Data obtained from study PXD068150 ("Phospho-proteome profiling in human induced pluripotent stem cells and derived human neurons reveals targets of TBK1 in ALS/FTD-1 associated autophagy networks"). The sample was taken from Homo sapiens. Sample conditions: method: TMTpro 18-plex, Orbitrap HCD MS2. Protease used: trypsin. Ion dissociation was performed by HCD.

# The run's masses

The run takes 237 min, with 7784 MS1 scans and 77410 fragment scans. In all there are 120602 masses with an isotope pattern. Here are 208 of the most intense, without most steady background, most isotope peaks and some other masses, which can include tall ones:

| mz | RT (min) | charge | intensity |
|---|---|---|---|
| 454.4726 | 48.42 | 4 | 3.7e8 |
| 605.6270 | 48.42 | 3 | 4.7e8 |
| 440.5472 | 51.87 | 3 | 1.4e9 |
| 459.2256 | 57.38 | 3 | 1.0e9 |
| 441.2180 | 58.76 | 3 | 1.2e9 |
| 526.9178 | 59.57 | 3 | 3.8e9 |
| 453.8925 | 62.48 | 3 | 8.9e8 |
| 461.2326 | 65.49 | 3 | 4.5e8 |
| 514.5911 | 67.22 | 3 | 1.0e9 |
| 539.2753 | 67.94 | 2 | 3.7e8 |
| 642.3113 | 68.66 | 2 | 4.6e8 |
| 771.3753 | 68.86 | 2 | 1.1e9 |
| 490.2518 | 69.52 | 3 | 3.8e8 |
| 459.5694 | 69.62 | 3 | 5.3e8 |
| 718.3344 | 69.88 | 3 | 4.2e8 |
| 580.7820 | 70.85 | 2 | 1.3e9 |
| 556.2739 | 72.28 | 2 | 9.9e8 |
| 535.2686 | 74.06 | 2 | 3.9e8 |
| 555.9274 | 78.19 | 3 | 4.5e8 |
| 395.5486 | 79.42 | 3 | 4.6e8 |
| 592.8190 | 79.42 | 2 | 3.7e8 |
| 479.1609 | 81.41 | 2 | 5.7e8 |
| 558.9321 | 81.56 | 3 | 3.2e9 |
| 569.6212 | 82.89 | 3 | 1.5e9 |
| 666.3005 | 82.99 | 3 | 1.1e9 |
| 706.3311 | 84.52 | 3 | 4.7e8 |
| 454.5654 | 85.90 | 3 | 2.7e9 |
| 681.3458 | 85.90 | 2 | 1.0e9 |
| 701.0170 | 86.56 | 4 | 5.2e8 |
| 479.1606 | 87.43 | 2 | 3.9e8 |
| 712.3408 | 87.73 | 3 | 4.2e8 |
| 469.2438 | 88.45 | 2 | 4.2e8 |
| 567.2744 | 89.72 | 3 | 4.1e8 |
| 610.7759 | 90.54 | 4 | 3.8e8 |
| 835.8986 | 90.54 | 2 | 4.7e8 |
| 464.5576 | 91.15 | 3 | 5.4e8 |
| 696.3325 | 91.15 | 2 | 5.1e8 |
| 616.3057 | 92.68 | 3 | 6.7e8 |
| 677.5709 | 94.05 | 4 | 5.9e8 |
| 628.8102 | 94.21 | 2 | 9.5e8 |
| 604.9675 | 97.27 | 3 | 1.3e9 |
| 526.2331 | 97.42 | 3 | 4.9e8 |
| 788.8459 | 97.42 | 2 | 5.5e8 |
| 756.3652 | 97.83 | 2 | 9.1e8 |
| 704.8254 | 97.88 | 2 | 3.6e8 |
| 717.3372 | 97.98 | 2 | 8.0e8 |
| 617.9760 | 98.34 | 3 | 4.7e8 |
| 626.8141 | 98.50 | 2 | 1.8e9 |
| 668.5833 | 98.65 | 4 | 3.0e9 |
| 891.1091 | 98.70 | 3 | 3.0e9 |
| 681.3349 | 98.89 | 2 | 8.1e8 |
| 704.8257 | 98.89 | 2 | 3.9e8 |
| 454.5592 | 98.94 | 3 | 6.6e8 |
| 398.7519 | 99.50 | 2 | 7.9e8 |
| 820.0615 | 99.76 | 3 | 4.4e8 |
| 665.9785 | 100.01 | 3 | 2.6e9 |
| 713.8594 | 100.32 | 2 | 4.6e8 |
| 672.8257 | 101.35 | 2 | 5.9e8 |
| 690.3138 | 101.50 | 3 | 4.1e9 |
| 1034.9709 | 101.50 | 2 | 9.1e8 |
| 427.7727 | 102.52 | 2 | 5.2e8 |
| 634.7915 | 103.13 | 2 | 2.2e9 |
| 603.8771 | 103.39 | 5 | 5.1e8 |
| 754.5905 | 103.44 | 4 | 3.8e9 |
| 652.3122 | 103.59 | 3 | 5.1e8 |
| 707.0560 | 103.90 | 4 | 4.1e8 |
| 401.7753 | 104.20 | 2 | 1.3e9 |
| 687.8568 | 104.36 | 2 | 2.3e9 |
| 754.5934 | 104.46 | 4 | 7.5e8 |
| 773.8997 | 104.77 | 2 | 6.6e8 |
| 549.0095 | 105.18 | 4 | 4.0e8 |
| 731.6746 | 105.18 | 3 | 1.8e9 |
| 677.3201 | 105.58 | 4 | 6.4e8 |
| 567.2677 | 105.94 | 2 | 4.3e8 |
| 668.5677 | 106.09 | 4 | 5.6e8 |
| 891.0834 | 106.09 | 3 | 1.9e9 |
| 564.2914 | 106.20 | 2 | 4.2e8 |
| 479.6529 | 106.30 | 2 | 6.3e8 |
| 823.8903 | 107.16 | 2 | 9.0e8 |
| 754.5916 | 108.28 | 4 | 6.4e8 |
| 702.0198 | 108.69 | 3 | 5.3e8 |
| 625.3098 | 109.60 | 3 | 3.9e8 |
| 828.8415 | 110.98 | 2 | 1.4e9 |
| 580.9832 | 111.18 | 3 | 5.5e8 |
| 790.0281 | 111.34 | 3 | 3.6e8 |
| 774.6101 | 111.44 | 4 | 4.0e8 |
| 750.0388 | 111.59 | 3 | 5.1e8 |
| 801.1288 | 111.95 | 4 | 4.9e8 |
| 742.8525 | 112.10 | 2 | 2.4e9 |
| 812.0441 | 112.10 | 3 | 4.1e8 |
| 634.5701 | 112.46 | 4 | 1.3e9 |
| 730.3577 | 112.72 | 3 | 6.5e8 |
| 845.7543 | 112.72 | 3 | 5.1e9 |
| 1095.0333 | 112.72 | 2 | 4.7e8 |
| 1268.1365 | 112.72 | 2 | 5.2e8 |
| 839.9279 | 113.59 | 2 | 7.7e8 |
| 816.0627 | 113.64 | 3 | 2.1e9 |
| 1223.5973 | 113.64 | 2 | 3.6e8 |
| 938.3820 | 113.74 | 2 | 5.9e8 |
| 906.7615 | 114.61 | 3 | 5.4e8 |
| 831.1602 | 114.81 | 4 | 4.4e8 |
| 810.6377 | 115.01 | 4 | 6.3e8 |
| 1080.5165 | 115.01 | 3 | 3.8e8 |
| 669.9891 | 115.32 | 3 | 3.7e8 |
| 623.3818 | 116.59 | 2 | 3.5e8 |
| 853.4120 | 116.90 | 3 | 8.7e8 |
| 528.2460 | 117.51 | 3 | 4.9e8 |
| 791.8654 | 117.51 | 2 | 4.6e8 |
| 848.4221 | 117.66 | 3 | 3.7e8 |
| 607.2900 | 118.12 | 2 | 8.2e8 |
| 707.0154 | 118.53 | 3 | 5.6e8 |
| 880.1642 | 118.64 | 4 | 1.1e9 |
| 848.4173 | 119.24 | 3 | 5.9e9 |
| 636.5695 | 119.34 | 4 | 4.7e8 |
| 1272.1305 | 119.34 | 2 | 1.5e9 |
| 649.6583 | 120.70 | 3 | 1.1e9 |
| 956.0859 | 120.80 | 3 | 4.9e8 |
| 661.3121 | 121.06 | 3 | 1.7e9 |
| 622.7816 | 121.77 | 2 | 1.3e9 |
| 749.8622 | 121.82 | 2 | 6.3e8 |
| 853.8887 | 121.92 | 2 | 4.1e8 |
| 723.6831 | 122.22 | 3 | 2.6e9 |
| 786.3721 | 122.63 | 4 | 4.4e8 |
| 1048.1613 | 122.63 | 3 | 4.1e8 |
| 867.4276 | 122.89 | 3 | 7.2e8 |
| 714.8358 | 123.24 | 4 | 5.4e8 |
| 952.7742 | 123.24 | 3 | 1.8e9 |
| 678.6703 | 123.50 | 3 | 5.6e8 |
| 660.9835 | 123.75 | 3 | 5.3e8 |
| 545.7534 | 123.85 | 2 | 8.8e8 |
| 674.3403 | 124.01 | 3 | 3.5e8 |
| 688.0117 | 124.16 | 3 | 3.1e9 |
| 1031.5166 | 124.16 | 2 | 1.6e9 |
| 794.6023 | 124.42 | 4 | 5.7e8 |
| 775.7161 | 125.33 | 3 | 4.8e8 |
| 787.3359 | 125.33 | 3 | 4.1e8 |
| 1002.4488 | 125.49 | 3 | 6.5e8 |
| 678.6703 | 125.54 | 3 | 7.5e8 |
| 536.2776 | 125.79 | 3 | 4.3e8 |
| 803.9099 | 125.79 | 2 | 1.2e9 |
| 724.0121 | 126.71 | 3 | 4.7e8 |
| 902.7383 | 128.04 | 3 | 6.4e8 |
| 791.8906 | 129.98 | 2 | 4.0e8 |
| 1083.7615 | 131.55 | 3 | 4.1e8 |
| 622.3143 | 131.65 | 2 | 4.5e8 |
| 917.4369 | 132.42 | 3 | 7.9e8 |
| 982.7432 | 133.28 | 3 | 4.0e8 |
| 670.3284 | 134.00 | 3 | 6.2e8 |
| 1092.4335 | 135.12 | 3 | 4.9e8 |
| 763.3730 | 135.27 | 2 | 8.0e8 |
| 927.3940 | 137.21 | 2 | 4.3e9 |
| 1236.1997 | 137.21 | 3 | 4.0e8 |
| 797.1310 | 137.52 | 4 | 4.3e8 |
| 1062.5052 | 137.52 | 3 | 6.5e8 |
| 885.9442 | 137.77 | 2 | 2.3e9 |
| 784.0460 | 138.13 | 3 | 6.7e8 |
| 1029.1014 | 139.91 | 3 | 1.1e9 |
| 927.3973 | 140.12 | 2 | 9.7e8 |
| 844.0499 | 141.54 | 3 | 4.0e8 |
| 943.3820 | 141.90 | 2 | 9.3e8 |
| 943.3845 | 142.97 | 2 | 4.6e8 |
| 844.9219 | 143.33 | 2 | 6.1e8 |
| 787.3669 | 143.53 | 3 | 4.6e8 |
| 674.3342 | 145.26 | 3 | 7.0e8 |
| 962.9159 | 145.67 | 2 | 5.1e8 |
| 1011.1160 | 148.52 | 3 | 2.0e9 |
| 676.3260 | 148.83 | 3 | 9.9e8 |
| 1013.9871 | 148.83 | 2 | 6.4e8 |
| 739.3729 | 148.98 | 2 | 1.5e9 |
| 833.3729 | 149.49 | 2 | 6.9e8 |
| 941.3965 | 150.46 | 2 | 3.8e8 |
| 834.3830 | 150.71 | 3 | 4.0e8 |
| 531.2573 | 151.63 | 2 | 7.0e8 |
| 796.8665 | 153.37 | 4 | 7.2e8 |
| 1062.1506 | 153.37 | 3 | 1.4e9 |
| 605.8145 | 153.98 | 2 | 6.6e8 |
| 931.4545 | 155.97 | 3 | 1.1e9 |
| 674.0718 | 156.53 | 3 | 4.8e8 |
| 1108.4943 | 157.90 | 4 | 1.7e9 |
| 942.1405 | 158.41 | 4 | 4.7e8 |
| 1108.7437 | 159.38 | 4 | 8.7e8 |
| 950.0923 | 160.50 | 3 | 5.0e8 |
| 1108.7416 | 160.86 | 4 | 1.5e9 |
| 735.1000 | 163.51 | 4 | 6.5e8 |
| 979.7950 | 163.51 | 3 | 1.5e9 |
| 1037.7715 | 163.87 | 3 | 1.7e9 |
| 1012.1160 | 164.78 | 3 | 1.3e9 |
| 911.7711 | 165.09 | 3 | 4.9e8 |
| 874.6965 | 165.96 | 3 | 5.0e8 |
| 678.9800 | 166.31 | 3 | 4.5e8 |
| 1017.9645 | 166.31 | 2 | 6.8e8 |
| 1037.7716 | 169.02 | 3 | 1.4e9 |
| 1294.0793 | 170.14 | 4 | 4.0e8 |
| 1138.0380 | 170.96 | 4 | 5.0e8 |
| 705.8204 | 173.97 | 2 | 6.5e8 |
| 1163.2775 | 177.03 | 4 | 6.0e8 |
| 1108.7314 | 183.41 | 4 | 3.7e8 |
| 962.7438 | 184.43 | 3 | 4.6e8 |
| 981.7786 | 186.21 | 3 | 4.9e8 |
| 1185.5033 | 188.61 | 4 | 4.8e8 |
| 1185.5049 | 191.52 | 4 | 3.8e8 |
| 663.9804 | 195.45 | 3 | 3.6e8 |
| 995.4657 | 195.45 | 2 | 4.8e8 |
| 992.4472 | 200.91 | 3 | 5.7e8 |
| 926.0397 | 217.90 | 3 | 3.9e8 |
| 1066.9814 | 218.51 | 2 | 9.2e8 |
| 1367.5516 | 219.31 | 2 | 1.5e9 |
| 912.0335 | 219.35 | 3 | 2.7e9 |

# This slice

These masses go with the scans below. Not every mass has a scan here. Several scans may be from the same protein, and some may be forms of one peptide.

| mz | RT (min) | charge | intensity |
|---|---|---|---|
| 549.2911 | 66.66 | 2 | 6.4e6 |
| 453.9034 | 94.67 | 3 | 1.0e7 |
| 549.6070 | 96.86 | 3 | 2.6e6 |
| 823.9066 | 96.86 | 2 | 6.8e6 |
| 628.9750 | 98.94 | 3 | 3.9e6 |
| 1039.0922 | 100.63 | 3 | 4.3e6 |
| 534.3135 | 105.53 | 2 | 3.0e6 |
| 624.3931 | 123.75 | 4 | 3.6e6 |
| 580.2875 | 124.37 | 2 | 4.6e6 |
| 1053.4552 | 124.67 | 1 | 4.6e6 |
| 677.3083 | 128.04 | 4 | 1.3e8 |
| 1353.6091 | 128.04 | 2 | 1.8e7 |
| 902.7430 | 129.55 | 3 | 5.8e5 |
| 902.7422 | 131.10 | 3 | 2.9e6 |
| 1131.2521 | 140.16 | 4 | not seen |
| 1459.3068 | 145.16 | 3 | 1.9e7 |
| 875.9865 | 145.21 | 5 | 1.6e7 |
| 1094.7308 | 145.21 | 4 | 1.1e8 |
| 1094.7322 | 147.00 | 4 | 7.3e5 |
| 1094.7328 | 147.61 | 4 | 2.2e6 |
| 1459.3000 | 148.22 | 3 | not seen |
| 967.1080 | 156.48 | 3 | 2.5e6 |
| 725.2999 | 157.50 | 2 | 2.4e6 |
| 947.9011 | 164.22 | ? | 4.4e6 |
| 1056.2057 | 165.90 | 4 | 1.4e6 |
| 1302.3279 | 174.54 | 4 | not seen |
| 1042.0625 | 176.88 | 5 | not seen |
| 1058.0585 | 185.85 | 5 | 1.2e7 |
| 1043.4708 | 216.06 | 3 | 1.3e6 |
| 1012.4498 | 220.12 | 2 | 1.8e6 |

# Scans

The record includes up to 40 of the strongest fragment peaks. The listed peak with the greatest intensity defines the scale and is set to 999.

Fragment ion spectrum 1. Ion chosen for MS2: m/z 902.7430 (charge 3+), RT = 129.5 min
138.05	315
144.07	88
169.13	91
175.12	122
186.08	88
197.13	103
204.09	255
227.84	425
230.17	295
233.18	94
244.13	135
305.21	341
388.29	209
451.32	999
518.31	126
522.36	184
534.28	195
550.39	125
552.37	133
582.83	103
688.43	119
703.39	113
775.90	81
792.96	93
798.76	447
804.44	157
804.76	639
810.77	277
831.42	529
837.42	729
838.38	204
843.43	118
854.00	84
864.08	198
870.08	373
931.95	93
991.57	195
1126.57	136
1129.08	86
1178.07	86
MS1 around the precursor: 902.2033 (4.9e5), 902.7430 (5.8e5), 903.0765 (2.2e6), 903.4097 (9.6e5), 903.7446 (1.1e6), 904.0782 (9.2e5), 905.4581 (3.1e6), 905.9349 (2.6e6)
Peaks accounted for: 451.32 [y1 +K[TMTpro]], 550.39 [y2 +V], 534.28 [b2 +[TMTpro]-ND], 518.31 [b4-H3PO4^2+], 582.83 [b5-H3PO4^2+], 775.90 [b8-H3PO4^2+], 870.08 [parent-H3PO4^3+], 305.21 [cleaved tag]
Call: [TMTpro]-NDK[TMTpro]S[Phospho]EEEQSS[Phospho]SS[Phospho]VK[TMTpro]
How sure: unlikely, 15%
Other contenders: [TMTpro]-NDK[TMTpro]S[Phospho]EEEQSSS[Phospho]S[Phospho]VK[TMTpro] (unlikely, 15%); [TMTpro]-NDK[TMTpro]S[Phospho]EEEQS[Phospho]SSS[Phospho]VK[TMTpro] (unlikely, 15%); [TMTpro]-NDK[TMTpro]S[Phospho]EEEQSS[Phospho]S[Phospho]SVK[TMTpro] (unlikely, 15%)
Positional isomers that this scan does not fully resolve.

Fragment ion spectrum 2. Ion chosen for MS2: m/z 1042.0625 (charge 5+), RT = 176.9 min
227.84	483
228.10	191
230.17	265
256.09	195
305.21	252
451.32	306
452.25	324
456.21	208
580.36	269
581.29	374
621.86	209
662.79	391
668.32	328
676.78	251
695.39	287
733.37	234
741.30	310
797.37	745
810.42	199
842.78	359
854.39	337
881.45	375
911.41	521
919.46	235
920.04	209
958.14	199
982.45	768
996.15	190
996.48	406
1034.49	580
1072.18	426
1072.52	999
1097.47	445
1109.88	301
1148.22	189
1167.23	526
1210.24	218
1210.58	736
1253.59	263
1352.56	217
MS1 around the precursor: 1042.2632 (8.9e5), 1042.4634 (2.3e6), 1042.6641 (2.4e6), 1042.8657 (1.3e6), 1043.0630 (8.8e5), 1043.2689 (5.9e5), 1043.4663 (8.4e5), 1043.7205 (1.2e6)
Peaks accounted for: 451.32 [y1 +K[TMTpro]], 580.36 [y2 +E], 695.39 [y3 +D], 810.42 [y4 +D], 621.86 [y5^2+ +K[TMTpro]], 920.04 [y10^2+], 842.78 [y16^3+], 452.25 [b1 +[TMTpro]-M[Oxidation]], 581.29 [b2 +E], 668.32 [b3 +S], 797.37 [b4 +E], 854.39 [b5 +G], 911.41 [b6 +G], 982.45 [b7 +A], 1097.47 [b8 +D], 733.37 [b4-CH4SO], 1352.56 [b11-H3PO4], 305.21 [cleaved tag]
Call: [TMTpro]-M[Oxidation]ESEGGADDS[Phospho]AEEGDLLDDDDNEDRGDDQLELIK[TMTpro]DDEK[TMTpro]
How sure: probable, 90%
Other contenders: none found

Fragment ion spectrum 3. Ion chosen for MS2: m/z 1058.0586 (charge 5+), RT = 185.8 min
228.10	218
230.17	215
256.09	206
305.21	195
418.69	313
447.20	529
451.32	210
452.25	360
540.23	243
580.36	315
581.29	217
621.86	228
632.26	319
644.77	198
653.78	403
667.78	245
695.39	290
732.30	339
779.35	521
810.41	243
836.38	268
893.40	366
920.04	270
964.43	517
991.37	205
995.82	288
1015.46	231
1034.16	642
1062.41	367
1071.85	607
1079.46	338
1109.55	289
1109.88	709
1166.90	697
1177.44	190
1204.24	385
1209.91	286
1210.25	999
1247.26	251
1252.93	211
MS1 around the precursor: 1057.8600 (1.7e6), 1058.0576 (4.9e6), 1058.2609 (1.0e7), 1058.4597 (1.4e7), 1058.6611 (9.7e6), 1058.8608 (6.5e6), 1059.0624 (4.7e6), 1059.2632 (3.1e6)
Compared with scan 2, this peptide measures about 79.98 Da heavier. Recurring here: scan 2's b1, b2, y1, y2, y3, y4, y5^2+ and y10^2+. Moved by the same mass: scan 2's b6 to 991.37, b7 to 1062.41, b8 to 1177.44.
Peaks accounted for: 451.32 [y1 +K[TMTpro]], 580.36 [y2 +E], 695.39 [y3 +D], 810.41 [y4 +D], 621.86 [y5^2+ +K[TMTpro]], 920.04 [y10^2+], 995.82 [y20^3+], 1034.16 [y21^3+ +D], 1071.85 [y22^3+ +L], 1109.55 [y23^3+ +L], 1166.90 [y25^3+ +GD], 1209.91 [y26^3+ +E], 1252.93 [y27^3+ +E], 452.25 [b1 +[TMTpro]-M[Oxidation]], 581.29 [b2 +E], 991.37 [b6], 1062.41 [b7 +A], 1177.44 [b8 +D], 779.35 [b4-H3PO4], 836.38 [b5-H3PO4], 893.40 [b6-H3PO4], 964.43 [b7-H3PO4], 1079.46 [b8-H3PO4], 305.21 [cleaved tag], 1109.88 [y23^3+ M+1], 1210.25 [y26^3+ M+1]
Call: [TMTpro]-M[Oxidation]ES[Phospho]EGGADDS[Phospho]AEEGDLLDDDDNEDRGDDQLELIK[TMTpro]DDEK[TMTpro]
How sure: confident, 99%
Other contenders: none found

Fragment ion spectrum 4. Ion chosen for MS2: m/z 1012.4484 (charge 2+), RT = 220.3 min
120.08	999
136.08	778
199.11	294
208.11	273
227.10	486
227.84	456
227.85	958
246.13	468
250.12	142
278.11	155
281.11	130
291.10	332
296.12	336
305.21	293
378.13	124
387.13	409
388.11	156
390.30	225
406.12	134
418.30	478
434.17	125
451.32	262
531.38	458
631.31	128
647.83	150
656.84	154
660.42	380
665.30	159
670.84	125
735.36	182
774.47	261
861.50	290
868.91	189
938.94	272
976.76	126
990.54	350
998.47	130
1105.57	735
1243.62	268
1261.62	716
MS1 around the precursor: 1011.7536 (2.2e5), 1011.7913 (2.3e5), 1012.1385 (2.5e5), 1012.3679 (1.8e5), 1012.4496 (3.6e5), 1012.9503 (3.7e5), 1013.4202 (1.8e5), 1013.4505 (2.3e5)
Peaks accounted for: 665.30 [y5], 418.30 [b1 +[TMTpro]-I], 531.38 [b2 +L], 660.42 [b3 +E], 774.47 [b4 +N], 861.50 [b5 +S], 990.54 [b6 +E], 1105.57 [b7 +D], 1261.62 [b9-H3PO4], 390.30 [a1], 387.13 [internal PEC[Carbamidomethyl]], 120.08 [immonium F], 305.21 [cleaved tag]
Call: [TMTpro]-ILENSEDSS[Phospho]PEC[Carbamidomethyl]LF
How sure: probable, 85%
Other contenders: [TMTpro]-ILENSEDS[Phospho]SPEC[Carbamidomethyl]LF (unlikely, 15%)
Positional isomers that this scan does not fully resolve.

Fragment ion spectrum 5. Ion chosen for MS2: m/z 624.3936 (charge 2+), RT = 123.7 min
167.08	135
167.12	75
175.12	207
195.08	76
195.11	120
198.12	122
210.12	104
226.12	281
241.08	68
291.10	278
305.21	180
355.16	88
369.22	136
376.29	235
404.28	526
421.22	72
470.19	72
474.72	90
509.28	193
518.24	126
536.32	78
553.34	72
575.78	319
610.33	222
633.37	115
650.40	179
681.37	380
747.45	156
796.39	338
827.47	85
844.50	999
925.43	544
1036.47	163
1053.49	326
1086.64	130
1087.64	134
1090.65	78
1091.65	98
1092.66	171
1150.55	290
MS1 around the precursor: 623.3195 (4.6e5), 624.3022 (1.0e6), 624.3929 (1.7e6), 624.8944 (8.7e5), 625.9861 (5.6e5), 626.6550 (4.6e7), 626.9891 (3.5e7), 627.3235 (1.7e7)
Peaks accounted for: 175.12 [y1 +R], 553.34 [y5], 650.40 [y6 +P], 747.45 [y7 +P], 844.50 [y8 +P], 404.28 [b1 +[TMTpro]-V], 536.32 [y5-NH3], 633.37 [y6-NH3], 827.47 [y8-NH3], 376.29 [a1], 305.21 [cleaved tag]
Call: [TMTpro]-VPPPPPIAR
How sure: probable, 95%
Other contenders: none found

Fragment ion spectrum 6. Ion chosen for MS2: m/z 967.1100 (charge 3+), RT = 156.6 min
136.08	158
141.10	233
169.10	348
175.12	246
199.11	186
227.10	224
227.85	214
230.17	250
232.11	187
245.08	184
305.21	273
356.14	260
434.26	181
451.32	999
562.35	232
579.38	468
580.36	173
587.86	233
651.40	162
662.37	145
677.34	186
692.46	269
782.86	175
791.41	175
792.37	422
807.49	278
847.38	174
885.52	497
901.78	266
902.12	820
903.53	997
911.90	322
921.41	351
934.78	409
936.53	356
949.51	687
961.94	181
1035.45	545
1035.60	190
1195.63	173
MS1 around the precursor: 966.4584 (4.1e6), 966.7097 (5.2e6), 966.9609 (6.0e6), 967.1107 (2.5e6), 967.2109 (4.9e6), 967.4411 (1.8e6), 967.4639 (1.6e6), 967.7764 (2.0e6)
Peaks accounted for: 451.32 [y1 +K[TMTpro]], 579.38 [y2 +Q], 692.46 [y3 +L], 807.49 [y4 +D], 936.53 [y5 +E], 1035.60 [y6 +V], 1195.63 [y7 +C[Carbamidomethyl]], 434.26 [b1 +[TMTpro]-E], 677.34 [b3 +NE], 792.37 [b4 +D], 921.41 [b5 +E], 1035.45 [b6 +N], 562.35 [y2-NH3], 305.21 [cleaved tag]
Call: [TMTpro]-ENEDENSS[Phospho]STNLC[Carbamidomethyl]VEDLQK[TMTpro]
How sure: unlikely, 35%
Other contenders: [TMTpro]-ENEDENSSS[Phospho]TNLC[Carbamidomethyl]VEDLQK[TMTpro] (unlikely, 25%); [TMTpro]-ENEDENS[Phospho]SSTNLC[Carbamidomethyl]VEDLQK[TMTpro] (unlikely, 25%); [TMTpro]-ENEDENSSST[Phospho]NLC[Carbamidomethyl]VEDLQK[TMTpro] (unlikely, 10%)
Positional isomers that this scan does not fully resolve.

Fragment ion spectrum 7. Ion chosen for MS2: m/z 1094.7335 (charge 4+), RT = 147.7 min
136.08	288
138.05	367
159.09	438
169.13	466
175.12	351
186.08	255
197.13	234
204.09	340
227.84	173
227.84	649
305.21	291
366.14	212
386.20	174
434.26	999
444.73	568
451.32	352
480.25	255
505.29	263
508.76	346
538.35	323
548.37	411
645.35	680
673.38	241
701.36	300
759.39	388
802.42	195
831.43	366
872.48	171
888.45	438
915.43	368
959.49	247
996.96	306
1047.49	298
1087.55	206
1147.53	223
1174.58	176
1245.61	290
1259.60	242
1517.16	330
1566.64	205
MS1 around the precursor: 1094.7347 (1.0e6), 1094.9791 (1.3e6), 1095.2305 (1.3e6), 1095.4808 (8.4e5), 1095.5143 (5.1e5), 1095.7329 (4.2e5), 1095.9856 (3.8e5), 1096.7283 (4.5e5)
Peaks accounted for: 175.12 [y1 +R], 915.43 [y13^2+], 996.96 [y14^2+ +Y], 1047.49 [y15^2+ +T], 1147.53 [y17^2+ +AE], 434.26 [b1 +[TMTpro]-E], 645.35 [b4 +PGG], 831.43 [b5 +W], 888.45 [b6 +G], 959.49 [b7 +A], 1087.55 [b9 +GA], 1174.58 [b10 +S], 1245.61 [b11 +A], 1517.16 [y24-H3PO4^2+], 169.13 [internal PV-CO], 197.13 [internal PV], 136.08 [immonium Y], 159.09 [immonium W], 305.21 [cleaved tag]
Call: [TMTpro]-EPGGWGAGASAPVEDDS[Phospho]DAETYGEENDEQGNYSK[TMTpro]R
How sure: probable, 90%
Other contenders: none found

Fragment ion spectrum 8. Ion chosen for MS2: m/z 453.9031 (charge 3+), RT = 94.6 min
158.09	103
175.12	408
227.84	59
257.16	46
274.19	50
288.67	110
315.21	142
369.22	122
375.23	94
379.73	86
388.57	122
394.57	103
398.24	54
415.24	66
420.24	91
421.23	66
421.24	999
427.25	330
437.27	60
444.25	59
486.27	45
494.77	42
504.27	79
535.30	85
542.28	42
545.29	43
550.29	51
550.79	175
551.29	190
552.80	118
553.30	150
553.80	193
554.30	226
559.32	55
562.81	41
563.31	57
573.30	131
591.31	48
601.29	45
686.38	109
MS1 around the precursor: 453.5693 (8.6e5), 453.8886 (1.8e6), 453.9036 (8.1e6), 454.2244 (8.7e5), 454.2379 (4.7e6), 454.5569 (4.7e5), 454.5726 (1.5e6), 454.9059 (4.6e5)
Peaks accounted for: 175.12 [y1 +R], 274.19 [y2 +V], 375.23 [y3 +T], 504.27 [y4 +E], 420.24 [b1 +[TMTpro]-D], 288.67 [b2^2+ +R], 158.09 [y1-NH3], 257.16 [y2-NH3], 486.27 [y4-H2O], 573.30 [y5-H3PO4], 686.38 [y6-H3PO4], 559.32 [b2-NH3], 379.73 [b4-H3PO4^2+], 444.25 [b5-H3PO4^2+], 494.77 [b6-H3PO4^2+], 421.24 [parent-H3PO4^3+]
Call: [TMTpro]-DRLS[Phospho]ETVR
How sure: confident, 99%
Other contenders: none found

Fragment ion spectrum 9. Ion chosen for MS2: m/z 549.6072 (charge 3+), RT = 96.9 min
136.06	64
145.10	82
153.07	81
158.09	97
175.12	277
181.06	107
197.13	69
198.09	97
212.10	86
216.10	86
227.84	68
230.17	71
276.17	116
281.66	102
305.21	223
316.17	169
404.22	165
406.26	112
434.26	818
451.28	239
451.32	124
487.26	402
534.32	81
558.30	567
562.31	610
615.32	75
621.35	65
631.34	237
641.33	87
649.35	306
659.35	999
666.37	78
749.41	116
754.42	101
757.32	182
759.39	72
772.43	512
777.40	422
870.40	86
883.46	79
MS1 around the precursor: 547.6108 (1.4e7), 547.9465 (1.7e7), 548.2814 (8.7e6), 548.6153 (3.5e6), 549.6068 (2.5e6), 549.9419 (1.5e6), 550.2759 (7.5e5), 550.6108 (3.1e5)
Peaks accounted for: 175.12 [y1 +R], 276.17 [y2 +T], 404.22 [y3 +Q], 757.32 [y6 +TAT[Phospho]], 870.40 [y7 +L], 434.26 [b1 +[TMTpro]-E], 562.31 [b2 +Q], 649.35 [b3 +S], 777.40 [b4 +Q], 158.09 [y1-NH3], 487.26 [y4-H3PO4], 558.30 [y5-H3PO4], 659.35 [y6-H3PO4], 772.43 [y7-H3PO4], 631.34 [b3-H2O], 759.39 [b4-H2O], 406.26 [a1], 534.32 [a2], 621.35 [a3], 749.41 [a4], 198.09 [internal QS-H2O], 216.10 [internal QS], 305.21 [cleaved tag]
Call: [TMTpro]-EQSQLTAT[Phospho]QTR
How sure: confident, 98%
Other contenders: none found

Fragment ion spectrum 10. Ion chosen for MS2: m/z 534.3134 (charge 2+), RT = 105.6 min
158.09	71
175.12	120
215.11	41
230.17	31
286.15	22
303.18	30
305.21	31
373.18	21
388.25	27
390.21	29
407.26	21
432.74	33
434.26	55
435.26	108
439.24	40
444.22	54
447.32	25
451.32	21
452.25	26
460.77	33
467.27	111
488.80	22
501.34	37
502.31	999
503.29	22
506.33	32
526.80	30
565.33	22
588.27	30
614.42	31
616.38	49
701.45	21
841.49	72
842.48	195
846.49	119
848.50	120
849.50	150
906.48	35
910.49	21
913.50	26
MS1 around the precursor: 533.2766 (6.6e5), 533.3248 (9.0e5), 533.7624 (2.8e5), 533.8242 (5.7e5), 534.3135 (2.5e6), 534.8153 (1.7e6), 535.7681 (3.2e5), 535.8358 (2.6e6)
Peaks accounted for: 175.12 [y1 +R], 303.18 [y3 +AG], 390.21 [y4 +S], 503.29 [y5 +L], 616.38 [y6 +L], 452.25 [b1 +[TMTpro]-M[Oxidation]], 565.33 [b2 +L], 158.09 [y1-NH3], 215.11 [y2-NH3], 286.15 [y3-NH3], 373.18 [y4-NH3], 501.34 [b2-CH4SO], 614.42 [b3-CH4SO], 701.45 [b4-CH4SO], 502.31 [parent-CH4SO^2+], 305.21 [cleaved tag]
Call: [TMTpro]-M[Oxidation]LLSAGR
How sure: confident, 99%
Other contenders: none found

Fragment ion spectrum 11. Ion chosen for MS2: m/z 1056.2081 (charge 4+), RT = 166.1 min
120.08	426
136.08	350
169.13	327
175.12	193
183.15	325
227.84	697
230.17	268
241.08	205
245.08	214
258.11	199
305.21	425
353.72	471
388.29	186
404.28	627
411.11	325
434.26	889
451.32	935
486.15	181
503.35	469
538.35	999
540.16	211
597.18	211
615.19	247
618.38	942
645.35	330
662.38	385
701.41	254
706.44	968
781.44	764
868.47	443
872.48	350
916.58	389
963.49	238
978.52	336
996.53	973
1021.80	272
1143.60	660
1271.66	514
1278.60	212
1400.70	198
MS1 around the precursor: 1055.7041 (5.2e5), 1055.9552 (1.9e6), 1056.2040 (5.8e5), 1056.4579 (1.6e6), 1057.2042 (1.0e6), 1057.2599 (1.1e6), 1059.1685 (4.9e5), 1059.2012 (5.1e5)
Peaks accounted for: 451.32 [y1 +K[TMTpro]], 538.35 [y2 +S], 701.41 [y3 +Y], 872.48 [y5 +GN], 434.26 [b1 +[TMTpro]-E], 645.35 [b4 +PGG], 136.08 [immonium Y], 305.21 [cleaved tag]
Call: [TMTpro]-EPGGWGAGAS[Phospho]APVEDDSDAETYGEENDEQGNYSK[TMTpro] picked at isotope +2
How sure: unlikely, 25%
Other contenders: [TMTpro]-EPGGWGAGASAPVEDDSDAETY[Phospho]GEENDEQGNYSK[TMTpro] picked at isotope +2 (unlikely, 25%)
Positional isomers that this scan does not fully resolve.

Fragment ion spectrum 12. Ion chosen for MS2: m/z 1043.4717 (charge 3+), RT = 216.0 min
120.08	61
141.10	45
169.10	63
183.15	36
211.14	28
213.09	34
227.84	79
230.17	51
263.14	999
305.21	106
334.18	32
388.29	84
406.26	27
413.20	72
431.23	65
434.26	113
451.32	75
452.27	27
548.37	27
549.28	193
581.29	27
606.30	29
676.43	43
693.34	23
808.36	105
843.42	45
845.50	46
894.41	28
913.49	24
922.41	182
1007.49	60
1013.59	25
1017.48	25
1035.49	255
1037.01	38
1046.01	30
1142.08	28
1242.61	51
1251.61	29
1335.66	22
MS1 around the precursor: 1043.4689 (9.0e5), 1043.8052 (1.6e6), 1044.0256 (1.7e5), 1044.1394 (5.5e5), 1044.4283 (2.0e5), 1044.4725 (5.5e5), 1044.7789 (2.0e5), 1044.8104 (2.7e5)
Peaks accounted for: 263.14 [y2 +PF], 334.18 [y3 +A], 431.23 [y4 +P], 843.42 [y8], 434.26 [b1 +[TMTpro]-E], 549.28 [b2 +N[Deamidated]], 606.30 [b3 +G], 1017.48 [b7-H3PO4], 406.26 [a1], 141.10 [internal PA-CO], 169.10 [internal PA], 183.15 [internal LP-CO], 211.14 [internal LP], 213.09 [internal DP], 413.20 [internal PLSD], 581.29 [internal PLSDPA], 120.08 [immonium F], 305.21 [cleaved tag]
Call: [TMTpro]-EN[Deamidated]GS[Phospho]DNLPS[Phospho]SAGSGDK[TMTpro]PLSDPAPF
How sure: probable, 85%
Other contenders: none found

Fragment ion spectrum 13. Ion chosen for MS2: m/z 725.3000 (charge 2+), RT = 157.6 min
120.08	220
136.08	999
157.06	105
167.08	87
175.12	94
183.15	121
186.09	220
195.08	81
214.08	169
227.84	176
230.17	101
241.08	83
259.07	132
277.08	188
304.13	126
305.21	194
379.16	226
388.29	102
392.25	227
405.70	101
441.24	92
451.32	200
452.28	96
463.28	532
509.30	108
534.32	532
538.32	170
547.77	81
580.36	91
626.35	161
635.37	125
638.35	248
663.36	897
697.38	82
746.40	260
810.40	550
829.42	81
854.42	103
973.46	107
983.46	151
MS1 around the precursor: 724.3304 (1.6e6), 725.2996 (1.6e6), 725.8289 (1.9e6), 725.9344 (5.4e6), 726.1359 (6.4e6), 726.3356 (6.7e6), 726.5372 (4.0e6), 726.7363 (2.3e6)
Peaks accounted for: 392.25 [b1 +[TMTpro]-S], 463.28 [b2 +A], 534.32 [b3 +A], 663.36 [b4 +E], 810.40 [b5 +M[Oxidation]], 973.46 [b6 +Y], 379.16 [y4-H3PO4], 746.40 [b5-CH4SO], 635.37 [a4], 259.07 [internal EM[Oxidation]-H2O], 277.08 [internal EM[Oxidation]], 120.08 [immonium F], 136.08 [immonium Y], 305.21 [cleaved tag]
Call: [TMTpro]-SAAEM[Oxidation]YGSS[Phospho]F
How sure: possible, 50%
Other contenders: [TMTpro]-SAAEM[Oxidation]YGS[Phospho]SF (possible, 50%)
Positional isomers that this scan does not fully resolve.

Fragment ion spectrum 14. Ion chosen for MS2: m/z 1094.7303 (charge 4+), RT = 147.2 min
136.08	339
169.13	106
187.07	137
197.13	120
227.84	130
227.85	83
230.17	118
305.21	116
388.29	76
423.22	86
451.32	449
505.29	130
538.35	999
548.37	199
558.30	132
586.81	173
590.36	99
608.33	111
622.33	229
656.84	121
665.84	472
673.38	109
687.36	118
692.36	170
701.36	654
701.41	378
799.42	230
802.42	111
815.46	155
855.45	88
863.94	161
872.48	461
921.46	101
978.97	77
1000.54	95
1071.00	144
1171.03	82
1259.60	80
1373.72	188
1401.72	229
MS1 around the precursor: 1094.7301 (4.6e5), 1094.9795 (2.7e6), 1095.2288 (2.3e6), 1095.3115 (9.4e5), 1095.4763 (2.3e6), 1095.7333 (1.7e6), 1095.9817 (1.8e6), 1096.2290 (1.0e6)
Peaks accounted for: 451.32 [y1 +K[TMTpro]], 538.35 [y2 +S], 701.41 [y3 +Y], 815.46 [y4 +N], 872.48 [y5 +G], 1000.54 [y6 +Q], 590.36 [b2 +[TMTpro]-RE], 558.30 [b8^2+], 586.81 [b9^2+ +G], 622.33 [b10^2+ +A], 665.84 [b11^2+ +S], 1401.72 [b12 +A], 701.36 [b12^2+], 799.42 [b14^2+ +PV], 863.94 [b15^2+ +E], 921.46 [b16^2+ +D], 978.97 [b17^2+ +D], 855.45 [y5-NH3], 656.84 [b11-H2O^2+], 692.36 [b12-H2O^2+], 1071.00 [b19-H3PO4^2+], 1171.03 [b21-H3PO4^2+], 1373.72 [a12], 169.13 [internal PV-CO], 187.07 [internal DA], 197.13 [internal PV], 136.08 [immonium Y], 305.21 [cleaved tag]
Call: [TMTpro]-REPGGWGAGASAPVEDDS[Phospho]DAETYGEENDEQGNYSK[TMTpro]
How sure: probable, 95%
Other contenders: none found

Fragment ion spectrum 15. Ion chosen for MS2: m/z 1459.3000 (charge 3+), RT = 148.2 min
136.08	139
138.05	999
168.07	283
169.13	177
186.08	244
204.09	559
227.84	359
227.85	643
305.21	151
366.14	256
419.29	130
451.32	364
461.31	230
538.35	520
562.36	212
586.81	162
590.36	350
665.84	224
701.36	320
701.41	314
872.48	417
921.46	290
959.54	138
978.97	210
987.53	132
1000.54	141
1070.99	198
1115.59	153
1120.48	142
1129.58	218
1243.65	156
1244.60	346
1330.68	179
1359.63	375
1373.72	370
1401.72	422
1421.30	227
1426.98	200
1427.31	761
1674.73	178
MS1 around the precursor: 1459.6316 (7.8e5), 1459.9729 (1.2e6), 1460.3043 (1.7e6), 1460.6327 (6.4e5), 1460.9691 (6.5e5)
The same neutral mass as scan 14, at another charge. The peaks in common include that scan's b12^2+, b16^2+, b17^2+, y1, y2, y3, y5 and y6.
Peaks accounted for: 451.32 [y1 +K[TMTpro]], 538.35 [y2 +S], 701.41 [y3 +Y], 872.48 [y5 +GN], 1000.54 [y6 +Q], 1129.58 [y7 +E], 1244.60 [y8 +D], 461.31 [b1 +[TMTpro]-R], 590.36 [b2 +E], 987.53 [b6], 1115.59 [b8 +GA], 586.81 [b9^2+ +G], 1243.65 [b10 +A], 1330.68 [b11 +S], 665.84 [b11^2+], 1401.72 [b12 +A], 701.36 [b12^2+], 921.46 [b16^2+], 978.97 [b17^2+ +D], 1070.99 [b19-H3PO4^2+], 562.36 [a2], 959.54 [a6], 1373.72 [a12], 136.08 [immonium Y], 305.21 [cleaved tag]
Call: [TMTpro]-REPGGWGAGASAPVEDDS[Phospho]DAETYGEENDEQGNYSK[TMTpro]
How sure: probable, 95%
Other contenders: none found

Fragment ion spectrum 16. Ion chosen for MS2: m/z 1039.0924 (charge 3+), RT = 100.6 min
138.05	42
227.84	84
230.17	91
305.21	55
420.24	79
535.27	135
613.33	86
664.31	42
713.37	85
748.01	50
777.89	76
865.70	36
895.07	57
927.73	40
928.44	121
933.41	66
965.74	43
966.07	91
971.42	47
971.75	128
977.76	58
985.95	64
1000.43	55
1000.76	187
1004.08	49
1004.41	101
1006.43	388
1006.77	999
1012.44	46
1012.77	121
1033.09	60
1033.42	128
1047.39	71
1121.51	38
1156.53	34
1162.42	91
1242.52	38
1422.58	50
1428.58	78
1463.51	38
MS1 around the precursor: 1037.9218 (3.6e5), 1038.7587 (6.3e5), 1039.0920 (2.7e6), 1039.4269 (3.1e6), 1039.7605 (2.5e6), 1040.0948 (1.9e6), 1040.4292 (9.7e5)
Peaks accounted for: 420.24 [b1 +[TMTpro]-D], 535.27 [b2 +D], 664.31 [b3 +E], 613.33 [b5^2+ +K[TMTpro]E], 713.37 [b7^2+ +AE], 777.89 [b8^2+ +E], 928.44 [b11^2+ +GED], 985.95 [b12^2+ +D], 1121.51 [b14^2+ +RD], 1047.39 [y10-H3PO4], 1162.42 [y11-H3PO4], 1463.51 [y14-H3PO4], 1006.43 [parent-H3PO4^3+], 1033.09 [parent-H2O^3+], 1033.42 [parent-NH3^3+], 305.21 [cleaved tag], 1006.77 [parent-H3PO4^3+ M+1]
Call: [TMTpro]-DDEK[TMTpro]EAEEGEDDRDS[Phospho]ANGEDDS
How sure: likely, 70%
Other contenders: [TMTpro]-DDEK[TMTpro]EAEEGEDDRDSANGEDDS[Phospho] (unlikely, 20%)
Positional isomers that this scan does not fully resolve.

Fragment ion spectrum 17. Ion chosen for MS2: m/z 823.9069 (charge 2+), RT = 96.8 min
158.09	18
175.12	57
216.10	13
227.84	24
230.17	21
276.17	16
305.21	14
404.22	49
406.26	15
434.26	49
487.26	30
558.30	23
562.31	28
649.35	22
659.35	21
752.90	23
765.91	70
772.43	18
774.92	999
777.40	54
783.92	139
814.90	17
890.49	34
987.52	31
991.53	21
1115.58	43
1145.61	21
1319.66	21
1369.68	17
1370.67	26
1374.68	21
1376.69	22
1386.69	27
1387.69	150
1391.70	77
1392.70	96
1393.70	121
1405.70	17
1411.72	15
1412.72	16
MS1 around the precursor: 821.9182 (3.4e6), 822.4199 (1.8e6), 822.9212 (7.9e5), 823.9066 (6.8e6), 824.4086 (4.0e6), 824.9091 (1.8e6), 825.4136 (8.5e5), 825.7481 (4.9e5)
The same neutral mass as scan 9, at another charge and at about the same time. Recurring here: that scan's b1, b2, b3, b4, y1, y2 and y3.
Peaks accounted for: 175.12 [y1 +R], 276.17 [y2 +T], 404.22 [y3 +Q], 434.26 [b1 +[TMTpro]-E], 562.31 [b2 +Q], 649.35 [b3 +S], 777.40 [b4 +Q], 890.49 [b5 +L], 991.53 [b6 +T], 158.09 [y1-NH3], 487.26 [y4-H3PO4], 558.30 [y5-H3PO4], 659.35 [y6-H3PO4], 772.43 [y7-H3PO4], 987.52 [y9-H3PO4], 1115.58 [y10-H3PO4], 1145.61 [b8-H3PO4], 406.26 [a1], 774.92 [parent-H3PO4^2+], 814.90 [parent-H2O^2+], 216.10 [internal QS], 305.21 [cleaved tag]
Call: [TMTpro]-EQSQLTAT[Phospho]QTR
How sure: confident, 99%
Other contenders: none found

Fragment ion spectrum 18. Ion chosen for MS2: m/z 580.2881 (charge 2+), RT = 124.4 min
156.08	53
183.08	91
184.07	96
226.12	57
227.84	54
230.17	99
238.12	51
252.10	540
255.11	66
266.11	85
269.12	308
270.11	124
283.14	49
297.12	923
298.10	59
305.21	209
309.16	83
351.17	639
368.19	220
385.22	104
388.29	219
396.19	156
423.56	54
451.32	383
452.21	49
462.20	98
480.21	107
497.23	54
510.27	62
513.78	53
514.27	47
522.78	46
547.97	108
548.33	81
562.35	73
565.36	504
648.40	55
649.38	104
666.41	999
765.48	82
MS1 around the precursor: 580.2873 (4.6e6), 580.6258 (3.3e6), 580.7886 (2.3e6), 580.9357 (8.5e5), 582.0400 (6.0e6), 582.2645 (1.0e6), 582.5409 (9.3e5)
Peaks accounted for: 451.32 [y1 +K[TMTpro]], 565.36 [y2 +N], 666.41 [y3 +T], 765.48 [y4 +V], 548.33 [y2-NH3], 648.40 [y3-H2O], 649.38 [y3-NH3], 183.08 [b2-H3PO4], 297.12 [b3-H3PO4], 396.19 [b4-H3PO4], 497.23 [b5-H3PO4], 305.21 [cleaved tag]
Call: [Acetyl]-AS[Phospho]NVTNK[TMTpro]
How sure: confident, 99%
Other contenders: none found

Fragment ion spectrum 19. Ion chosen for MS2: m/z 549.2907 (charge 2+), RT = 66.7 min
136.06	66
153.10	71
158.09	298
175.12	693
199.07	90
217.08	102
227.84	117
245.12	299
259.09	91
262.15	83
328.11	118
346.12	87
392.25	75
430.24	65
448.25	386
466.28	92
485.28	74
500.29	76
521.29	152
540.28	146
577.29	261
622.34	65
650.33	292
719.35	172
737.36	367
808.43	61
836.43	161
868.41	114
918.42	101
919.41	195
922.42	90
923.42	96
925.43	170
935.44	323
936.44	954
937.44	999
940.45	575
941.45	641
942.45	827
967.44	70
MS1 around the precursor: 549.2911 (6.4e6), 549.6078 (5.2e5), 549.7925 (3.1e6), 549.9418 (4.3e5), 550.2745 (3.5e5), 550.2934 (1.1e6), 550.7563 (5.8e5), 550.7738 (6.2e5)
Peaks accounted for: 175.12 [y1 +R], 262.15 [y2 +S], 448.25 [y4 +SV], 577.29 [y5 +E], 392.25 [b1 +[TMTpro]-S], 521.29 [b2 +E], 650.33 [b3 +E], 737.36 [b4 +S], 836.43 [b5 +V], 158.09 [y1-NH3], 245.12 [y2-NH3], 430.24 [y4-H2O], 719.35 [b4-H2O], 622.34 [a3], 808.43 [a5], 540.28 [parent-H2O^2+], 328.11 [internal EES-H2O], 346.12 [internal EES]
Call: [TMTpro]-SEESVSR
How sure: confident, 99%
Other contenders: none found

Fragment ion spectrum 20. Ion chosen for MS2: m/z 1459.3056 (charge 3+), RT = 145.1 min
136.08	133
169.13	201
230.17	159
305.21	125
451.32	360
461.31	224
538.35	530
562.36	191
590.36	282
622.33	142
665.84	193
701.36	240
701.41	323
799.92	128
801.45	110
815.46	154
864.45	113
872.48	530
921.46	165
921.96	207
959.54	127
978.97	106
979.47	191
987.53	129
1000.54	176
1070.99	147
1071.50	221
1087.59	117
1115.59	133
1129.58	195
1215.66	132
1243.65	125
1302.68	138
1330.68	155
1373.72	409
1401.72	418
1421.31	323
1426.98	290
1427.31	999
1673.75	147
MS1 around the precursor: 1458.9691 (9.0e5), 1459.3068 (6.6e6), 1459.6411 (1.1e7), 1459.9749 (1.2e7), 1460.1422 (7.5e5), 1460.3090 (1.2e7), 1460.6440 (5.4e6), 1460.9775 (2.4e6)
Same neutral mass as scan 14, at another charge, but 2 min earlier. Recurring here: scan 14's b16^2+, b17^2+, y1, y2, y3, y4, y5 and y6.
Peaks accounted for: 451.32 [y1 +K[TMTpro]], 538.35 [y2 +S], 701.41 [y3 +Y], 815.46 [y4 +N], 872.48 [y5 +G], 1000.54 [y6 +Q], 1129.58 [y7 +E], 1673.75 [y12], 461.31 [b1 +[TMTpro]-R], 590.36 [b2 +E], 801.45 [b5 +PGG], 987.53 [b6 +W], 1115.59 [b8 +GA], 1243.65 [b10 +GA], 622.33 [b10^2+], 1330.68 [b11 +S], 665.84 [b11^2+], 1401.72 [b12 +A], 701.36 [b12^2+], 921.46 [b16^2+], 978.97 [b17^2+ +D], 1070.99 [b19-H3PO4^2+], 562.36 [a2], 959.54 [a6], 1087.59 [a8], 1215.66 [a10], 1302.68 [a11], 1373.72 [a12], 136.08 [immonium Y], 305.21 [cleaved tag], 921.96 [b16^2+ M+1], 979.47 [b17^2+ M+1], 1071.50 [b19-H3PO4^2+ M+1]
Call: [TMTpro]-REPGGWGAGASAPVEDDS[Phospho]DAETYGEENDEQGNYSK[TMTpro]
How sure: probable, 95%
Other contenders: none found

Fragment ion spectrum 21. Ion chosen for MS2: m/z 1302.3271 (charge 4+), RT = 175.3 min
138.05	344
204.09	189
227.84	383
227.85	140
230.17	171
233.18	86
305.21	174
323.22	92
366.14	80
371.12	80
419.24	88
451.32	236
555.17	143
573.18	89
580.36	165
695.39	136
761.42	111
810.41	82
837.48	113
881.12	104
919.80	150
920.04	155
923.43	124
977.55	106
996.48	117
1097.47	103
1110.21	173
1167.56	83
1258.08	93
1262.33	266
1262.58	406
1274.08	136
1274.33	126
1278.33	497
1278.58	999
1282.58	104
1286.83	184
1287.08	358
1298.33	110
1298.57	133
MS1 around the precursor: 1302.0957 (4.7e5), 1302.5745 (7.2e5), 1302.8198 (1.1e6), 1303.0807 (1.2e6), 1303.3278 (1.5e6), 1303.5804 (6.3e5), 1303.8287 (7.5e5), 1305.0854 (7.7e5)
The same neutral mass as scan 2, at another charge, but 2 min earlier. Shared peaks include that scan's b8, y1, y2, y3, y4 and y10^2+.
Peaks accounted for: 451.32 [y1 +K[TMTpro]], 580.36 [y2 +E], 695.39 [y3 +D], 810.41 [y4 +D], 920.04 [y10^2+], 977.55 [y11^2+ +D], 761.42 [y14^3+ +RGD], 1097.47 [b8], 305.21 [cleaved tag]
Call: [TMTpro]-M[Oxidation]ESEGGADDS[Phospho]AEEGDLLDDDDNEDRGDDQLELIK[TMTpro]DDEK[TMTpro]
How sure: possible, 55%
Other contenders: [TMTpro]-M[Oxidation]ES[Phospho]EGGADDSAEEGDLLDDDDNEDRGDDQLELIK[TMTpro]DDEK[TMTpro] (unlikely, 5%)
Positional isomers that this scan does not fully resolve.

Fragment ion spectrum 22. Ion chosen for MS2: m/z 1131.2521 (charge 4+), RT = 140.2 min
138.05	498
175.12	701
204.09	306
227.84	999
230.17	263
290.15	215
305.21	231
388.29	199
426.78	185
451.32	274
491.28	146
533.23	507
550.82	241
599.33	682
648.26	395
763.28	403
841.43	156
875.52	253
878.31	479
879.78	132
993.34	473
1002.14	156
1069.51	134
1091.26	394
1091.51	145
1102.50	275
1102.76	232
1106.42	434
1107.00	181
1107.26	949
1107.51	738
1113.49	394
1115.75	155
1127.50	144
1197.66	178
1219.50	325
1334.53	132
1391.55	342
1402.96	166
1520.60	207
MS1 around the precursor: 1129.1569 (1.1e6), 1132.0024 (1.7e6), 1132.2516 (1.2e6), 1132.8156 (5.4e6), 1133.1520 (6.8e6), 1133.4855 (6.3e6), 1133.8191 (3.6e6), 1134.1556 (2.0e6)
Peaks accounted for: 175.12 [y1 +R], 290.15 [y2 +D], 533.23 [y4 +NE], 648.26 [y5 +D], 763.28 [y6 +D], 878.31 [y7 +D], 993.34 [y8 +D], 1106.42 [y9 +L], 1219.50 [y10 +L], 1334.53 [y11 +D], 1391.55 [y12 +G], 1520.60 [y13 +E], 426.78 [b2^2+ +[TMTpro]-K[TMTpro]D], 305.21 [cleaved tag]
Call: [TMTpro]-K[TMTpro]DETNVK[TMTpro]M[Oxidation]ES[Phospho]EGGADDSAEEGDLLDDDDNEDR
How sure: unlikely, 35%
Other contenders: [TMTpro]-K[TMTpro]DET[Phospho]NVK[TMTpro]M[Oxidation]ESEGGADDSAEEGDLLDDDDNEDR (unlikely, 25%); [TMTpro]-K[TMTpro]DETNVK[TMTpro]M[Oxidation]ESEGGADDS[Phospho]AEEGDLLDDDDNEDR (unlikely, 25%)
Positional isomers that this scan does not fully resolve.

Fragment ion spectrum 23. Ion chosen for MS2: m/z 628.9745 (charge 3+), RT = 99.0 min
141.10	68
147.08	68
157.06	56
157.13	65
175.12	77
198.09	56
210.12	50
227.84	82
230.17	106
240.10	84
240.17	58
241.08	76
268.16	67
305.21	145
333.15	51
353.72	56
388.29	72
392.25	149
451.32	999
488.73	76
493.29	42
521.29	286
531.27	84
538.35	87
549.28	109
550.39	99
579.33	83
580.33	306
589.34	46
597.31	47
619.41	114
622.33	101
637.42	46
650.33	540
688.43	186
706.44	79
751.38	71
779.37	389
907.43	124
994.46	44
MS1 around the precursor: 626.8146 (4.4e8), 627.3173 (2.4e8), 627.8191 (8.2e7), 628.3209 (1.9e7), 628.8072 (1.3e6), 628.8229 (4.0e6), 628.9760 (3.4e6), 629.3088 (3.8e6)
Peaks accounted for: 451.32 [y1 +K[TMTpro]], 550.39 [y2 +V], 637.42 [y3 +S], 392.25 [b1 +[TMTpro]-S], 521.29 [b2 +E], 650.33 [b3 +E], 779.37 [b4 +E], 907.43 [b5 +Q], 994.46 [b6 +S], 619.41 [y3-H2O], 706.44 [y4-H3PO4], 353.72 [y4-H3PO4^2+], 493.29 [a2], 622.33 [a3], 751.38 [a4], 305.21 [cleaved tag]
Call: [TMTpro]-SEEEQSSS[Phospho]SVK[TMTpro]
How sure: likely, 65%
Other contenders: [TMTpro]-SEEEQSSSS[Phospho]VK[TMTpro] (unlikely, 20%); [TMTpro]-SEEEQSS[Phospho]SSVK[TMTpro] (unlikely, 10%)
Positional isomers that this scan does not fully resolve.

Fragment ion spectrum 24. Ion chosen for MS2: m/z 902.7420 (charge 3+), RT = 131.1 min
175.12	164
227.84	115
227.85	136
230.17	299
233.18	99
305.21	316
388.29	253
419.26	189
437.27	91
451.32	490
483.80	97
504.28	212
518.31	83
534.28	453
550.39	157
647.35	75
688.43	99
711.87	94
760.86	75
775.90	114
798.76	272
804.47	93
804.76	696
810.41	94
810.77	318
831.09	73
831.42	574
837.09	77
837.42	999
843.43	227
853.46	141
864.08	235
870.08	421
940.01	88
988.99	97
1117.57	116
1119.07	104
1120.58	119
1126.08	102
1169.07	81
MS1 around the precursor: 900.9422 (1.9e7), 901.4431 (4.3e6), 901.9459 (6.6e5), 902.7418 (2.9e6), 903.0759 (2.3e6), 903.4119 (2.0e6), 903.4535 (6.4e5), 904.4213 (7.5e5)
Peaks accounted for: 451.32 [y1 +K[TMTpro]], 550.39 [y2 +V], 419.26 [b1 +[TMTpro]-N], 534.28 [b2 +D], 483.80 [b3^2+ +K[TMTpro]], 760.86 [b7^2+], 518.31 [b4-H3PO4^2+], 647.35 [b6-H3PO4^2+], 711.87 [b7-H3PO4^2+], 775.90 [b8-H3PO4^2+], 870.08 [parent-H3PO4^3+], 305.21 [cleaved tag]
Call: [TMTpro]-NDK[TMTpro]S[Phospho]EEEQSSS[Phospho]S[Phospho]VK[TMTpro]
How sure: unlikely, 20%
Other contenders: [TMTpro]-NDK[TMTpro]S[Phospho]EEEQSS[Phospho]SS[Phospho]VK[TMTpro] (unlikely, 20%); [TMTpro]-NDK[TMTpro]S[Phospho]EEEQSS[Phospho]S[Phospho]SVK[TMTpro] (unlikely, 15%); [TMTpro]-NDK[TMTpro]S[Phospho]EEEQS[Phospho]SSS[Phospho]VK[TMTpro] (unlikely, 15%)
Positional isomers that this scan does not fully resolve.

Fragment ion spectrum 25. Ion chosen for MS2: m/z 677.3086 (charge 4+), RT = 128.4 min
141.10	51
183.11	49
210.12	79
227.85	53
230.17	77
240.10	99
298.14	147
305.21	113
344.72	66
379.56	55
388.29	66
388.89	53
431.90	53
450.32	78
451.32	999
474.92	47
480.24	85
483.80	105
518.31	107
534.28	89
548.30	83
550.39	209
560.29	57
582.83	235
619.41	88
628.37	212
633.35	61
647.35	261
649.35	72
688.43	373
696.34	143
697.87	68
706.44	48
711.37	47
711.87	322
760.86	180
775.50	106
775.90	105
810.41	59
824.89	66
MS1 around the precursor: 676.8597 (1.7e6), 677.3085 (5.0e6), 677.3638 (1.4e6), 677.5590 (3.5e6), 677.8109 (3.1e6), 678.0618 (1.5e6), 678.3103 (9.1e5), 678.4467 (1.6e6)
Peaks accounted for: 451.32 [y1 +K[TMTpro]], 550.39 [y2 +V], 534.28 [b2 +[TMTpro]-ND], 483.80 [b3^2+ +K[TMTpro]], 696.34 [b6^2+ +S[Phospho]EE], 760.86 [b7^2+ +E], 824.89 [b8^2+ +Q], 619.41 [y3-H3PO4], 706.44 [y4-H3PO4], 518.31 [b4-H3PO4^2+], 582.83 [b5-H3PO4^2+], 647.35 [b6-H3PO4^2+], 711.87 [b7-H3PO4^2+], 775.90 [b8-H3PO4^2+], 305.21 [cleaved tag]
Call: [TMTpro]-NDK[TMTpro]S[Phospho]EEEQSS[Phospho]SS[Phospho]VK[TMTpro]
How sure: possible, 45%
Other contenders: [TMTpro]-NDK[TMTpro]S[Phospho]EEEQS[Phospho]SSS[Phospho]VK[TMTpro] (unlikely, 35%); [TMTpro]-NDK[TMTpro]S[Phospho]EEEQSS[Phospho]S[Phospho]SVK[TMTpro] (unlikely, 5%); [TMTpro]-NDK[TMTpro]S[Phospho]EEEQSSS[Phospho]S[Phospho]VK[TMTpro] (unlikely, 5%)
Positional isomers that this scan does not fully resolve.

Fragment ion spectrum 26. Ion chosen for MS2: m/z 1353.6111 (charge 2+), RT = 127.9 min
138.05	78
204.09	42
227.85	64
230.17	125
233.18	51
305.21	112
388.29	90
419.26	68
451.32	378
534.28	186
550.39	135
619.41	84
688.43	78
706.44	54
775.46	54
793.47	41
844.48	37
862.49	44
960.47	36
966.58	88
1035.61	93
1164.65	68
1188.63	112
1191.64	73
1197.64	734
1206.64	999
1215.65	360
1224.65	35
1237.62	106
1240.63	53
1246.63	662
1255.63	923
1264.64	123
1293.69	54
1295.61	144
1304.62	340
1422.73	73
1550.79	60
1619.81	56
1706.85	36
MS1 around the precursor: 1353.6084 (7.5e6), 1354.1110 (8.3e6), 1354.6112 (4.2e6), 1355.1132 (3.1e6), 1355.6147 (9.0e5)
Peaks accounted for: 451.32 [y1 +K[TMTpro]], 550.39 [y2 +V], 419.26 [b1 +[TMTpro]-N], 534.28 [b2 +D], 966.58 [b3 +K[TMTpro]], 619.41 [y3-H3PO4], 706.44 [y4-H3PO4], 793.47 [y5-H3PO4], 960.47 [y6-H3PO4], 1035.61 [b4-H3PO4], 1164.65 [b5-H3PO4], 1293.69 [b6-H3PO4], 1422.73 [b7-H3PO4], 1550.79 [b8-H3PO4], 1304.62 [parent-H3PO4^2+], 305.21 [cleaved tag]
Call: [TMTpro]-NDK[TMTpro]S[Phospho]EEEQS[Phospho]SSS[Phospho]VK[TMTpro]
How sure: likely, 75%
Other contenders: [TMTpro]-NDK[TMTpro]S[Phospho]EEEQS[Phospho]SS[Phospho]SVK[TMTpro] (unlikely, 10%); [TMTpro]-NDK[TMTpro]S[Phospho]EEEQSS[Phospho]SS[Phospho]VK[TMTpro] (unlikely, 5%)
Positional isomers that this scan does not fully resolve.

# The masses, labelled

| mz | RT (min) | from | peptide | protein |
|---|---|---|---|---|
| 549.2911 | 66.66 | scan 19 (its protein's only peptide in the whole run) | [TMTpro]-SEESVSR | CKAP4 (rests on one peptide) |
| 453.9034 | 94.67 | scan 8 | [TMTpro]-DRLS[Phospho]ETVR | HELLS |
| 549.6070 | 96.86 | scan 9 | [TMTpro]-EQSQLTAT[Phospho]QTR | PRPF8 |
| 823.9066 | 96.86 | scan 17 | [TMTpro]-EQSQLTAT[Phospho]QTR | PRPF8 |
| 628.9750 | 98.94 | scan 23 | [TMTpro]-SEEEQSSS[Phospho]SVK[TMTpro] (site uncertain) | HNRNPC |
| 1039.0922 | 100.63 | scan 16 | [TMTpro]-DDEK[TMTpro]EAEEGEDDRDS[Phospho]ANGEDDS (site uncertain) | HNRNPC |
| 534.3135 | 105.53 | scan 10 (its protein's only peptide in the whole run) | [TMTpro]-M[Oxidation]LLSAGR | WDR43 (rests on one peptide) |
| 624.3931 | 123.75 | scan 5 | [TMTpro]-VPPPPPIAR | HNRNPC |
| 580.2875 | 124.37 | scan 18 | [Acetyl]-AS[Phospho]NVTNK[TMTpro] | HNRNPC (or a close relative) |
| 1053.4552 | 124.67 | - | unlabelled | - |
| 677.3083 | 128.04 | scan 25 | [TMTpro]-NDK[TMTpro]S[Phospho]EEEQSS[Phospho]SS[Phospho]VK[TMTpro] (site uncertain) | HNRNPC |
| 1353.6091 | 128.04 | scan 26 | [TMTpro]-NDK[TMTpro]S[Phospho]EEEQS[Phospho]SSS[Phospho]VK[TMTpro] (site uncertain) | HNRNPC |
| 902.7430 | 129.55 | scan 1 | [TMTpro]-NDK[TMTpro]S[Phospho]EEEQSS[Phospho]SS[Phospho]VK[TMTpro] (only a guess) | HNRNPC, if the peptide is right |
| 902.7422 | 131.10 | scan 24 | [TMTpro]-NDK[TMTpro]S[Phospho]EEEQSSS[Phospho]S[Phospho]VK[TMTpro] (only a guess) | HNRNPC, if the peptide is right |
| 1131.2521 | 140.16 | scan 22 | [TMTpro]-K[TMTpro]DETNVK[TMTpro]M[Oxidation]ES[Phospho]EGGADDSAEEGDLLDDDDNEDR (site uncertain) | HNRNPC |
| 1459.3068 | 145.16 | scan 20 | [TMTpro]-REPGGWGAGASAPVEDDS[Phospho]DAETYGEENDEQGNYSK[TMTpro] | AVEN |
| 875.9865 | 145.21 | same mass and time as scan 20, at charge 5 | [TMTpro]-REPGGWGAGASAPVEDDS[Phospho]DAETYGEENDEQGNYSK[TMTpro] | AVEN |
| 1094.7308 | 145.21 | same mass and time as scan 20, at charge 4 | [TMTpro]-REPGGWGAGASAPVEDDS[Phospho]DAETYGEENDEQGNYSK[TMTpro] | AVEN |
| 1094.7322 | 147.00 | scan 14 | [TMTpro]-REPGGWGAGASAPVEDDS[Phospho]DAETYGEENDEQGNYSK[TMTpro] | AVEN |
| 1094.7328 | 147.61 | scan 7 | [TMTpro]-EPGGWGAGASAPVEDDS[Phospho]DAETYGEENDEQGNYSK[TMTpro]R | AVEN |
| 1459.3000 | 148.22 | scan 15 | [TMTpro]-REPGGWGAGASAPVEDDS[Phospho]DAETYGEENDEQGNYSK[TMTpro] | AVEN |
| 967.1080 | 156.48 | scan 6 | [TMTpro]-ENEDENSS[Phospho]STNLC[Carbamidomethyl]VEDLQK[TMTpro] (site uncertain) | HELLS |
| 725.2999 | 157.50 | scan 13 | [TMTpro]-SAAEM[Oxidation]YGSS[Phospho]F (site uncertain) | a variant or close relative of HNRNPC |
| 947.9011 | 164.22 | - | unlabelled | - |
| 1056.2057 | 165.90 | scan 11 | [TMTpro]-EPGGWGAGAS[Phospho]APVEDDSDAETYGEENDEQGNYSK[TMTpro] picked at isotope +2 (only a guess) | AVEN, if the peptide is right |
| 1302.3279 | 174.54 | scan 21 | [TMTpro]-M[Oxidation]ESEGGADDS[Phospho]AEEGDLLDDDDNEDRGDDQLELIK[TMTpro]DDEK[TMTpro] (uncertain) | HNRNPC, if the peptide is right |
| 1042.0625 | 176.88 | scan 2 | [TMTpro]-M[Oxidation]ESEGGADDS[Phospho]AEEGDLLDDDDNEDRGDDQLELIK[TMTpro]DDEK[TMTpro] | HNRNPC |
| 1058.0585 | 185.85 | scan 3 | [TMTpro]-M[Oxidation]ES[Phospho]EGGADDS[Phospho]AEEGDLLDDDDNEDRGDDQLELIK[TMTpro]DDEK[TMTpro] | HNRNPC |
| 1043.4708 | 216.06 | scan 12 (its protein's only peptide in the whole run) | [TMTpro]-EN[Deamidated]GS[Phospho]DNLPS[Phospho]SAGSGDK[TMTpro]PLSDPAPF | TPD52L2 (rests on one peptide) |
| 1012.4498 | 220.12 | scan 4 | [TMTpro]-ILENSEDSS[Phospho]PEC[Carbamidomethyl]LF (site uncertain) | HELLS |

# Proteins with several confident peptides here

- Scans 2, 3, 5, 13, 16, 18, 22, 23, 25 and 26: 8 peptides of Heterogeneous nuclear ribonucleoproteins C1/C2 (HNRNPC, P07910) or of its close relatives. Scans 1, 21 and 24 may belong here too.
- Scans 4, 6 and 8: 3 peptides of Lymphoid-specific helicase (HELLS, Q9NRZ9). These scans cover residues 157-175, 185-192 and 825-838 of its 838 residues.
- Scans 7, 14, 15 and 20: 2 peptides of Cell death regulator Aven (AVEN, Q9NQS1). These scans cover residues 77-112 of its 362 residues. Scan 11 may belong here too.